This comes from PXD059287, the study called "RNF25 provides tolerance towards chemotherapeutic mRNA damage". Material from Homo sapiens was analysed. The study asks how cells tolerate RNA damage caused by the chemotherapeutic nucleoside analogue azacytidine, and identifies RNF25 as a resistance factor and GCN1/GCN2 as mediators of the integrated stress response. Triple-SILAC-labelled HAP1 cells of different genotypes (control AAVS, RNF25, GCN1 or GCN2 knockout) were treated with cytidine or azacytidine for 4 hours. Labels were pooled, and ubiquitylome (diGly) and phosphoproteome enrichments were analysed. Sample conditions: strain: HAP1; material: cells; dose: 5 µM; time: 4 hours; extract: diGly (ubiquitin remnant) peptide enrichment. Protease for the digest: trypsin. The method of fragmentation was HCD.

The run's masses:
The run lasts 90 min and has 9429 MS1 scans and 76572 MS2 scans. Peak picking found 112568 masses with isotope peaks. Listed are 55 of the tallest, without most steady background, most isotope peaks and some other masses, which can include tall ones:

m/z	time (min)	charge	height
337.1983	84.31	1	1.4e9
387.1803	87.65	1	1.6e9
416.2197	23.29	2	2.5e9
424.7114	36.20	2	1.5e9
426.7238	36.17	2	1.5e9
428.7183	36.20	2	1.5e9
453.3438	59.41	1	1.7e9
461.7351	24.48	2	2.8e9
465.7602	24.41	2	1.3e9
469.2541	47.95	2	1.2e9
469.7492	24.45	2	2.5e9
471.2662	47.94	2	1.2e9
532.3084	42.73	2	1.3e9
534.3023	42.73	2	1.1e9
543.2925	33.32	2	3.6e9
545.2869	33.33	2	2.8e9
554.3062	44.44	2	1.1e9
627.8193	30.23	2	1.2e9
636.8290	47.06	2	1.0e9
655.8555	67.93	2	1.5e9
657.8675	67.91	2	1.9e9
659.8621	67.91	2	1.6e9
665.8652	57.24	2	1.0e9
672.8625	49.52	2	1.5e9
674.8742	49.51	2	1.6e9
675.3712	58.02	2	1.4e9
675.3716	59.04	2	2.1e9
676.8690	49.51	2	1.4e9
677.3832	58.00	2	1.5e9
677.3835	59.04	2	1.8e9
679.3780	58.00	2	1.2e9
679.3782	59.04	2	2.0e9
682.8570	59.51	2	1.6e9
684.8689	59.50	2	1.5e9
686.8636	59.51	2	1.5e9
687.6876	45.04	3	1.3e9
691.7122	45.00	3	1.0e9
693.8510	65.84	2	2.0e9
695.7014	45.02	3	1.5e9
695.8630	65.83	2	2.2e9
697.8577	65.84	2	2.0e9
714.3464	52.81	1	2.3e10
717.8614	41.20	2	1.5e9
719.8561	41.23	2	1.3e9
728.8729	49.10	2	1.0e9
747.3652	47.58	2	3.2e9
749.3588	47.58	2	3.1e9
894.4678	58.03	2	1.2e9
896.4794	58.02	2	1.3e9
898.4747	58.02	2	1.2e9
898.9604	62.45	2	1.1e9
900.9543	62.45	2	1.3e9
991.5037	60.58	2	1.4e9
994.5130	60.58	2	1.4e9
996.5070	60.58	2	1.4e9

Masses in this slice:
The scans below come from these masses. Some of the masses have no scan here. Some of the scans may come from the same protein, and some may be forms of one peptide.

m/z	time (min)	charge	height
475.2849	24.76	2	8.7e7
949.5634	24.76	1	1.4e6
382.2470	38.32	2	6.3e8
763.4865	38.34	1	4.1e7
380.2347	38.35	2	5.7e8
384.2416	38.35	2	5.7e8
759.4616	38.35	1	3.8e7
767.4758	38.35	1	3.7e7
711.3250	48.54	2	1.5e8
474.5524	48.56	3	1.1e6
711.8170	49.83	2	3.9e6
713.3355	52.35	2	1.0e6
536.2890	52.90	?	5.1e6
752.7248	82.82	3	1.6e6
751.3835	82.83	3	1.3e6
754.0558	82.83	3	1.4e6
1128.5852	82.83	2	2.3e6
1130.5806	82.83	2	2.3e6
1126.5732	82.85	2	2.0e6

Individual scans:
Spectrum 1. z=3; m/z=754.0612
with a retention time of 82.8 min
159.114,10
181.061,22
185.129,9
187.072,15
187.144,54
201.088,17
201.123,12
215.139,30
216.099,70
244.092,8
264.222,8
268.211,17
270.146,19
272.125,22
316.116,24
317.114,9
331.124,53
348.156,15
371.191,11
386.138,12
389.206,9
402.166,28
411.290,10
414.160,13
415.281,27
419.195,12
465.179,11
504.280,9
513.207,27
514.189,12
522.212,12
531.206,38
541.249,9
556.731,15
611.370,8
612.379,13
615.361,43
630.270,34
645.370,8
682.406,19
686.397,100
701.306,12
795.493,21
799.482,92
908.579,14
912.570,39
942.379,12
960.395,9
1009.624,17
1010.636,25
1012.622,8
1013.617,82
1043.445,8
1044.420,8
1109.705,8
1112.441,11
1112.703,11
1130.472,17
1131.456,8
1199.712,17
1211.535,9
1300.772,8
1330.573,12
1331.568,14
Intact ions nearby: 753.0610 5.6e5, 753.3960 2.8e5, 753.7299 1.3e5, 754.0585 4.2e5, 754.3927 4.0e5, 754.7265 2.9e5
Labelled peaks:
185.129: int(LA)
187.072: int(DA)
187.144: int(TL-CO)
201.088: int(AE)
201.123: int(VT)
215.139: int(TL)
216.099: b2+
244.092: int(QD)
268.211: y2+
272.125: int(VGD)
316.116: int(DAE)
331.124: b3+
348.156: int(AEF)
389.206: int(TTSV)
402.166: b4+
415.281: y3+
419.195: int(AAEF)
531.206: b5+
615.361: y5+
630.270: b6+
686.397: y6+
799.482: y7+
912.570: y8+
942.379: b10-H2O+
960.395: b10+
1013.617: y9+
1043.445: b11-H2O+
1044.420: b11-NH3+
1130.472: b12-H2O+
1131.456: b12-NH3+
1199.712: y11+
1300.772: y12+
1330.573: b14-H2O+
1331.568: b14-NH3+
First choice: SQDAEVGDGTTSVTLLAAEFLK(+8)
Match probability: 0.90

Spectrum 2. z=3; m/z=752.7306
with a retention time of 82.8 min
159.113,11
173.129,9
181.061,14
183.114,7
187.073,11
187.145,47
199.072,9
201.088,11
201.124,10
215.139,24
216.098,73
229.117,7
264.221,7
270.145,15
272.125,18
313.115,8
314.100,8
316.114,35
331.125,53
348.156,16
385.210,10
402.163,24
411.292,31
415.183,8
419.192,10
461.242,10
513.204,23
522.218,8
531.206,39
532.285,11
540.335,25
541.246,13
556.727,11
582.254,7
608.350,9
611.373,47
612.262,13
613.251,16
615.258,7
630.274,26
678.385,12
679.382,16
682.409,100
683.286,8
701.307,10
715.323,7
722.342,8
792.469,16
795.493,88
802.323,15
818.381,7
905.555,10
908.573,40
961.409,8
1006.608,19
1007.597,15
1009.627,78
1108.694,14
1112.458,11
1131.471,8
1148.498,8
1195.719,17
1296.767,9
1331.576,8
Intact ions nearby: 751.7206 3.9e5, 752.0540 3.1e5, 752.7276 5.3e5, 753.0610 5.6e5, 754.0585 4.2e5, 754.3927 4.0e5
Relative to scan 1, the neutral mass is about 3.99 Da lighter. The peaks in common include that scan's b2+, b3+, b4+, b5+ and b6+. Shifted by that mass: that scan's y2+ to 264.221, y3+ to 411.292, y5+ to 611.373, y6+ to 682.409, y7+ to 795.493.
Labelled peaks:
173.129: int(VT-CO)
183.114: int(VT-H2O)
187.073: int(DA)
187.145: int(TL-CO)
199.072: b2-NH3+
201.088: int(AE)
201.124: int(VT)
215.139: int(TL)
216.098: b2+
229.117: int(EV)
264.221: y2+
272.125: int(VGD)
313.115: b3-H2O+
314.100: b3-NH3+
316.114: int(DAE)
331.125: b3+
348.156: int(AEF)
385.210: int(LAAE)
402.163: b4+
411.292: y3+
415.183: int(DAEV)
419.192: int(AAEF)
461.242: int(AEFL)
531.206: b5+
540.335: y4+
611.373: y5+
612.262: b6-H2O+
613.251: b6-NH3+
630.274: b6+
682.409: y6+
795.493: y7+
802.323: b8+
908.573: y8+
1009.627: y9+
1108.694: y10+
1195.719: y11+
1296.767: y12+
First choice: SQDAEVGDGTTSVTLLAAEFLK(+4)
Match probability: 0.90

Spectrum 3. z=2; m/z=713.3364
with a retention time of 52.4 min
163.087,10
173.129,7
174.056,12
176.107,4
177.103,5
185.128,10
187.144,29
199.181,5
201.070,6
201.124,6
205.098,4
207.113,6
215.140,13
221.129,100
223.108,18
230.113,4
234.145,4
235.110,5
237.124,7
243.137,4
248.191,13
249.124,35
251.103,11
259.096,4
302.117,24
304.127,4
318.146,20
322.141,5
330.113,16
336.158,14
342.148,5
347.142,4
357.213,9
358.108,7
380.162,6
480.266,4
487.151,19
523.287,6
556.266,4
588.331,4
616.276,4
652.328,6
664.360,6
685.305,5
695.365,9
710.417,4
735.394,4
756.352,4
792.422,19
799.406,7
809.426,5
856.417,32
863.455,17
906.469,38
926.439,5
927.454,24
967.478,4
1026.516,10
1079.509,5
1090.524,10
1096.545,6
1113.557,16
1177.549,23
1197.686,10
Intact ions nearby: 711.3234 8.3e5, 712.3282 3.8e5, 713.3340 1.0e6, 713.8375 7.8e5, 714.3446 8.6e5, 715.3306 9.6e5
Labelled peaks:
221.129: a2+
248.191: y2+
249.124: b2+
304.127: int(SYA-H2O)
318.146: b3-H2O+
322.141: int(SYA)
336.158: b3+
523.287: y4+
588.331: y5-CH4SO+
652.328: y5+
735.394: y6-CH4SO+
792.422: y7-CH4SO+
799.406: y6+
856.417: y7+
863.455: y8-CH4SO+
927.454: y8+
1026.516: y9-CH4SO+
1090.524: y9+
1113.557: y10-CH4SO+
1177.549: y10+
First choice: TFSYAGFEM(ox)QPK(+4)
Match probability: 0.99

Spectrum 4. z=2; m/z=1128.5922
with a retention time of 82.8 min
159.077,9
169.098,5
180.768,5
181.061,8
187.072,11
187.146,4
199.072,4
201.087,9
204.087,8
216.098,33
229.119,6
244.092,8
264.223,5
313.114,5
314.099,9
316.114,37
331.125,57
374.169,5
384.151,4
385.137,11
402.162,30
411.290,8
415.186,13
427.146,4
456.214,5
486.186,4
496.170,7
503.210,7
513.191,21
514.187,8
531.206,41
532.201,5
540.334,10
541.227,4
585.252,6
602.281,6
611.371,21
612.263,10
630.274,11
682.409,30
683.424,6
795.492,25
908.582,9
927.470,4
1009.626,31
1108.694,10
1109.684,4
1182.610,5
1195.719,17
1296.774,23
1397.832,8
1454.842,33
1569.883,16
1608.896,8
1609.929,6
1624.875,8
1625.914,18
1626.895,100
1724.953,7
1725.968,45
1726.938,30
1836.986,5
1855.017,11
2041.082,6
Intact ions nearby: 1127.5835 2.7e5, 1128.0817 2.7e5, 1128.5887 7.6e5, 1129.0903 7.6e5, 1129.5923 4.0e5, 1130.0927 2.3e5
Same neutral mass as scan 2, at another charge and at about the same time. The peaks in common include scan 2's y5+, y6+, y7+, y8+, y9+, y10+, y11+ and y12+.
Labelled peaks:
159.077: int(GT)
187.072: int(DA)
199.072: b2-NH3+
201.087: int(AE)
216.098: b2+
229.119: int(EV)
244.092: int(QD)
264.223: y2+
313.114: b3-H2O+
314.099: b3-NH3+
316.114: int(DAE)
331.125: b3+
374.169: a4+
384.151: b4-H2O+
385.137: b4-NH3+
402.162: b4+
411.290: y3+
415.186: int(DAEV)
503.210: a5+
513.191: b5-H2O+
531.206: b5+
540.334: y4+
602.281: a6+
611.371: y5+
612.263: b6-H2O+
630.274: b6+
682.409: y6+
795.492: y7+
908.582: y8+
1009.626: y9+
1108.694: y10+
1195.719: y11+
1296.774: y12+
1397.832: y13+
1454.842: y14+
1569.883: y15+
1626.895: y16+
1725.968: y17+
1836.986: y18-H2O+
1855.017: y18+
2041.082: y20+
First choice: SQDAEVGDGTTSVTLLAAEFLK(+4)
Match probability: 0.90

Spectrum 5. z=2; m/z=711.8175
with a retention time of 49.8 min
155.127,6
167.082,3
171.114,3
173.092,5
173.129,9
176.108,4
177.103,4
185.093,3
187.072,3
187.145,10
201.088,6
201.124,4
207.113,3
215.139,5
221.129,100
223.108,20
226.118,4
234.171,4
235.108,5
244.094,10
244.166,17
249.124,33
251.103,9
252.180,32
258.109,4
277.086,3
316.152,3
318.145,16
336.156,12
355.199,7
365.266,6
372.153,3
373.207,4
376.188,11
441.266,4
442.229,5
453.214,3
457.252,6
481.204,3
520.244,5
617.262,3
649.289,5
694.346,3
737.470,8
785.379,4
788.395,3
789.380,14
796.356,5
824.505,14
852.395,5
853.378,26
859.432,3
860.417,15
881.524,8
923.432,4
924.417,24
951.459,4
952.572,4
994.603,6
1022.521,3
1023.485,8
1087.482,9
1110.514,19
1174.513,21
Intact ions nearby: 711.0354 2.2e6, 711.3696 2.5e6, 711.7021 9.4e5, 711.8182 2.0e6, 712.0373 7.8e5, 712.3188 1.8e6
Compared with scan 3, this peptide measures about 3.04 Da lighter. Shared peaks include scan 3's b2+ and b3+. Moved by the same mass: scan 3's y4+ to 520.244, y5+ to 649.289, y6+ to 796.356, y7+ to 853.378, y8+ to 924.417.
Labelled peaks:
207.113: int(FS-CO)
221.129: a2+
223.108: int(SY-CO)
235.108: int(FS)
244.166: y2+
249.124: b2+
251.103: int(SY)
277.086: int(EM(ox))
318.145: b3-H2O+
336.156: b3+
355.199: y3-H2O+
373.207: y3+
481.204: b4-H2O+
520.244: y4+
649.289: y5+
789.380: y7-CH4SO+
796.356: y6+
853.378: y7+
860.417: y8-CH4SO+
924.417: y8+
1023.485: y9-CH4SO+
1087.482: y9+
1110.514: y10-CH4SO+
1174.513: y10+
First choice: TFSYAGFEM(ox)Q(deam)PK
Match probability: 0.99

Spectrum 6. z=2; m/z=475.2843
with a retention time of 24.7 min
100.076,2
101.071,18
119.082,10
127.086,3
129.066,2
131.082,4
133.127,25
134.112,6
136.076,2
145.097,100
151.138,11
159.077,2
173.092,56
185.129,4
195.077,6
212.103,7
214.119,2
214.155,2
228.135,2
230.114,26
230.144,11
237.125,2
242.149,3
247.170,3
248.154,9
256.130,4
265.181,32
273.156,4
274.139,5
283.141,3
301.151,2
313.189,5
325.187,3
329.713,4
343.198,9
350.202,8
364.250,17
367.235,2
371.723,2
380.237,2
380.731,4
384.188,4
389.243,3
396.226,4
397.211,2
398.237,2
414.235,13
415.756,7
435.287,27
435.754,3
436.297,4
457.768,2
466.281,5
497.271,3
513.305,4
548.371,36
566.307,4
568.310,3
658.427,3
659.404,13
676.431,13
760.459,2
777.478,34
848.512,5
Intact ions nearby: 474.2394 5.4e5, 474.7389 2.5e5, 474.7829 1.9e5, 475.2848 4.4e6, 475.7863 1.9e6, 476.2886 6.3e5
Labelled peaks:
101.071: immonium Q
133.127: y1-H2O+
134.112: y1-NH3+
145.097: a2+
151.138: y1+
173.092: b2+
185.129: int(LA)
212.103: int(TQ-H2O)
214.119: int(VN)
214.155: int(QL-CO)
230.114: int(TQ)
242.149: int(QL)
247.170: y2-H2O+
248.154: y2-NH3+
256.130: b3-H2O+
265.181: y2+
274.139: b3+
283.141: int(ATQ-H2O)
301.151: int(ATQ)
313.189: int(QLA)
325.187: int(TQL-H2O)
343.198: int(TQL)
364.250: y3+
380.237: y7-H2O++
380.731: y7-NH3++
384.188: b4-H2O+
389.243: y7++
414.235: int(ATQL)
415.756: y8-H2O++
435.287: y4+
466.281: parent-H2O++
497.271: b5-H2O+
548.371: y5+
568.310: b6-H2O+
659.404: y6-NH3+
676.431: y6+
777.478: y7+
848.512: y8+
First choice: TATQLAVNK(+4)
Match probability: 0.99

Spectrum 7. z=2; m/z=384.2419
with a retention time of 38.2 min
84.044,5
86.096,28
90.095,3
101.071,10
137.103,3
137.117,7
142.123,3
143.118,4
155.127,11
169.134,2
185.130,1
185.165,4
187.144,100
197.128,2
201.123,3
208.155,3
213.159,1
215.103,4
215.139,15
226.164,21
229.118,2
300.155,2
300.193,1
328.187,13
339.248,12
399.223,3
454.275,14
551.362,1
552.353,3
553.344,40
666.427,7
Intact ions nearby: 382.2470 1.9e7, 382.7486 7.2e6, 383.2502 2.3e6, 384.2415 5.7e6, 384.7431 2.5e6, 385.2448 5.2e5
Labelled peaks:
86.096: immonium L/I
137.117: y1-H2O+
155.127: y1+
185.130: int(IA)
185.165: int(LV-CO)
187.144: a2+
197.128: b2-H2O+
201.123: int(DI-CO)
208.155: y2-H2O+
213.159: int(LV)
215.103: int(VD)
215.139: b2+
226.164: y2+
229.118: int(DI)
300.155: int(DIA)
328.187: int(LVD)
339.248: y3+
399.223: int(VDIA)
454.275: y4+
553.344: y5+
666.427: y6+
First choice: TLVDIAK(+8)
Match probability: 0.95

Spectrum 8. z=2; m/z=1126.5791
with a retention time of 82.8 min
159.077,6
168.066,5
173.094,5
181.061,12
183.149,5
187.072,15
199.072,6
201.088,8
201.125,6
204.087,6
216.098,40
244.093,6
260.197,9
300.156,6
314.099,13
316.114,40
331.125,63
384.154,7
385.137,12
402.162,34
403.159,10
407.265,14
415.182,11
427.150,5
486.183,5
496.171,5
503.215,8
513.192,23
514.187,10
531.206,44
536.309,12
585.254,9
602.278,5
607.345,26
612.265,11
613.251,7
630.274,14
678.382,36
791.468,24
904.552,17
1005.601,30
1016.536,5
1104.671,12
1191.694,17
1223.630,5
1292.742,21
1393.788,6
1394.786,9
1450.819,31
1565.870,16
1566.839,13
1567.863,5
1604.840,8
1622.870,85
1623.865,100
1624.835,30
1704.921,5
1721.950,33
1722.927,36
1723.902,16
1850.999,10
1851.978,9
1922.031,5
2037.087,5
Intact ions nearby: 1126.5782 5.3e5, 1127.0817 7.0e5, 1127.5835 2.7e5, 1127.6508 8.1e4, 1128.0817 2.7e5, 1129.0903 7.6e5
Relative to scan 4, the neutral mass is about 4.03 Da lighter. Recurring here: that scan's b2+, b3+, b4+, b5+ and b6+. Shifted by that mass: that scan's y2+ to 260.197, y3+ to 407.265, y4+ to 536.309, y5+ to 607.345, y6+ to 678.382.
Labelled peaks:
159.077: int(GT)
173.094: int(AE-CO)
187.072: int(DA)
199.072: b2-NH3+
201.088: int(AE)
201.125: int(VT)
216.098: b2+
244.093: int(QD)
260.197: y2+
300.156: int(AEV)
314.099: b3-NH3+
316.114: int(DAE)
331.125: b3+
384.154: b4-H2O+
385.137: b4-NH3+
402.162: b4+
407.265: y3+
415.182: int(DAEV)
503.215: a5+
513.192: b5-H2O+
531.206: b5+
536.309: y4+
602.278: a6+
607.345: y5+
612.265: b6-H2O+
613.251: b6-NH3+
630.274: b6+
678.382: y6+
791.468: y7+
904.552: y8+
1005.601: y9+
1104.671: y10+
1191.694: y11+
1292.742: y12+
1393.788: y13+
1394.786: y13+ 13C
1450.819: y14+
1604.840: y16-H2O+
1622.870: y16+
1623.865: y16+ 13C
1704.921: y17-NH3+
1721.950: y17+
1850.999: y18+
1922.031: y19+
First choice: SQDAEVGDGTTSVTLLAAEFLK
Match probability: 0.90

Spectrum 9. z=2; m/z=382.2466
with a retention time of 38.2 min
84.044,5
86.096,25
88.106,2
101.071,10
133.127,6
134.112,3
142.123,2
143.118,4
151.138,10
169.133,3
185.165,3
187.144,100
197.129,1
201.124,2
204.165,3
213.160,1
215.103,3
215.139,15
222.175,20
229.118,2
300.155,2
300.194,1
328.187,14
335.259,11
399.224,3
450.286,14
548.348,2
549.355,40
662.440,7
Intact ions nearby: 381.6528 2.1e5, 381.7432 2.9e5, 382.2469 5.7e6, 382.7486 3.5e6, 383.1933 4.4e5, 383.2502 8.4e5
Against scan 7, the neutral mass is about 3.99 Da lighter. Shared peaks include scan 7's b2+. Moved by the same mass: scan 7's y1+ to 151.138, y2+ to 222.175, y3+ to 335.259, y4+ to 450.286, y5+ to 549.355.
Labelled peaks:
86.096: immonium L/I
133.127: y1-H2O+
134.112: y1-NH3+
151.138: y1+
185.165: int(LV-CO)
187.144: a2+
197.129: b2-H2O+
201.124: int(DI-CO)
204.165: y2-H2O+
213.160: int(LV)
215.103: int(VD)
215.139: b2+
222.175: y2+
229.118: int(DI)
300.155: int(DIA)
328.187: int(LVD)
335.259: y3+
399.224: int(VDIA)
450.286: y4+
549.355: y5+
662.440: y6+
First choice: TLVDIAK(+4)
Match probability: 0.95

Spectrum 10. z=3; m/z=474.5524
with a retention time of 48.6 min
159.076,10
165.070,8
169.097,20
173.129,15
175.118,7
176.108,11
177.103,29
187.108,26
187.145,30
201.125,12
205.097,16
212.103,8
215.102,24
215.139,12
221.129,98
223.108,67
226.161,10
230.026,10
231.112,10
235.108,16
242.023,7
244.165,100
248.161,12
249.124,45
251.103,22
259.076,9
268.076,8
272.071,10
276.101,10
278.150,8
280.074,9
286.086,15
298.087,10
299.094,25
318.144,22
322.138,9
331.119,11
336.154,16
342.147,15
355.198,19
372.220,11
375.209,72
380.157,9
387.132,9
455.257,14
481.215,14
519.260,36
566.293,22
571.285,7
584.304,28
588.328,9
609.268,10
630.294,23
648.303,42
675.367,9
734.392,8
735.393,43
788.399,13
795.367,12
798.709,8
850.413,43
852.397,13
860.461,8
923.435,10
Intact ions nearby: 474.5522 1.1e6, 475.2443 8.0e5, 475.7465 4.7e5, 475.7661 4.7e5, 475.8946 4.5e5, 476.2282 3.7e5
Compared with scan 5, this peptide measures about 0.99 Da lighter. The peaks in common include scan 5's b2+, b3+ and y2+. Shifted by that mass: that scan's y3+ to 372.220, y4+ to 519.260, y5+ to 648.303, y6+ to 795.367, y7+ to 852.397.
Labelled peaks:
221.129: a2+
231.112: b2-H2O+
244.165: y2+
249.124: b2+
318.144: b3-H2O+
322.138: int(SYA)
336.154: b3+
355.198: y3-NH3+
372.220: y3+
481.215: b4-H2O+
519.260: y4+
584.304: y5-CH4SO+
609.268: b6-H2O+
630.294: y5-H2O+
648.303: y5+
788.399: y7-CH4SO+
795.367: y6+
852.397: y7+
923.435: y8+
First choice: TFSYAGFEM(ox)QPK
Match probability: 0.99

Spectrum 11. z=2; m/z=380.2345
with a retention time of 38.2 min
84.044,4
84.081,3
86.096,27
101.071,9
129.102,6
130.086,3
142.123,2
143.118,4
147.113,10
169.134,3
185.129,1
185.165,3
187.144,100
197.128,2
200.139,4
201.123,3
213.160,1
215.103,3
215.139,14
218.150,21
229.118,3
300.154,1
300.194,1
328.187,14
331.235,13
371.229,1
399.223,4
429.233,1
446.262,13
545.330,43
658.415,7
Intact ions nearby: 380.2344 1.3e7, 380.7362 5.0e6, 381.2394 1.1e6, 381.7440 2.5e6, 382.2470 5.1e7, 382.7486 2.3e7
Against scan 9, this peptide measures about 4.02 Da lighter. The peaks in common include that scan's b2+. Shifted by that mass: that scan's y1+ to 147.113, y2+ to 218.150, y3+ to 331.235, y4+ to 446.262, y5+ to 545.330.
Labelled peaks:
84.081: immonium K-NH3
86.096: immonium L/I
129.102: y1-H2O+
130.086: y1-NH3+
147.113: y1+
185.129: int(IA)
185.165: int(LV-CO)
187.144: a2+
197.128: b2-H2O+
200.139: y2-H2O+
201.123: y2-NH3+
213.160: int(LV)
215.103: int(VD)
215.139: b2+
218.150: y2+
229.118: int(DI)
300.154: int(DIA)
328.187: int(LVD)
331.235: y3+
371.229: parent-H2O++
399.223: int(VDIA)
429.233: b4+
446.262: y4+
545.330: y5+
658.415: y6+
First choice: TLVDIAK
Match probability: 0.95

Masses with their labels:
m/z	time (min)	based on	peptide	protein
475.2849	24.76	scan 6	TATQLAVNK(+4)	CCT7
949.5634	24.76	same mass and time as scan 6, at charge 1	TATQLAVNK(+4)	CCT7
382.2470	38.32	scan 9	TLVDIAK(+4)	CCT7 (or a close relative)
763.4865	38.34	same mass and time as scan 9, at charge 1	TLVDIAK(+4)	CCT7 (or a close relative)
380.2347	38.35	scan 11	TLVDIAK	CCT7 (or a close relative)
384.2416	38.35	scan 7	TLVDIAK(+8)	CCT7 (or a close relative)
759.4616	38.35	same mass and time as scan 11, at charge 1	TLVDIAK	CCT7 (or a close relative)
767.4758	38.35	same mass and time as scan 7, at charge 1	TLVDIAK(+8)	CCT7 (or a close relative)
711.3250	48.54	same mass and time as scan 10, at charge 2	TFSYAGFEM(ox)QPK	CCT7
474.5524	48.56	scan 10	TFSYAGFEM(ox)QPK	CCT7
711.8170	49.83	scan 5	TFSYAGFEM(ox)Q(deam)PK	CCT7
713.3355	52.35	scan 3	TFSYAGFEM(ox)QPK(+4)	CCT7
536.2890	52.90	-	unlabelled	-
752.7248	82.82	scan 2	SQDAEVGDGTTSVTLLAAEFLK(+4)	CCT7
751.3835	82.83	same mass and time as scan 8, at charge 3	SQDAEVGDGTTSVTLLAAEFLK	CCT7
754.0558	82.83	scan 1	SQDAEVGDGTTSVTLLAAEFLK(+8)	CCT7
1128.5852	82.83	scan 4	SQDAEVGDGTTSVTLLAAEFLK(+4)	CCT7
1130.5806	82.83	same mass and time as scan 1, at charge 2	SQDAEVGDGTTSVTLLAAEFLK(+8)	CCT7
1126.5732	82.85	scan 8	SQDAEVGDGTTSVTLLAAEFLK	CCT7

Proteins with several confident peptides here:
- Scans 1, 2, 3, 4, 5, 6, 7, 8, 9, 10 and 11: 4 peptides of T-complex protein 1 subunit eta (CCT7, Q99832). These scans cover residues 78-106, 127-135 and 219-230 of its 543 residues. 1 of the peptides could also come from a close relative.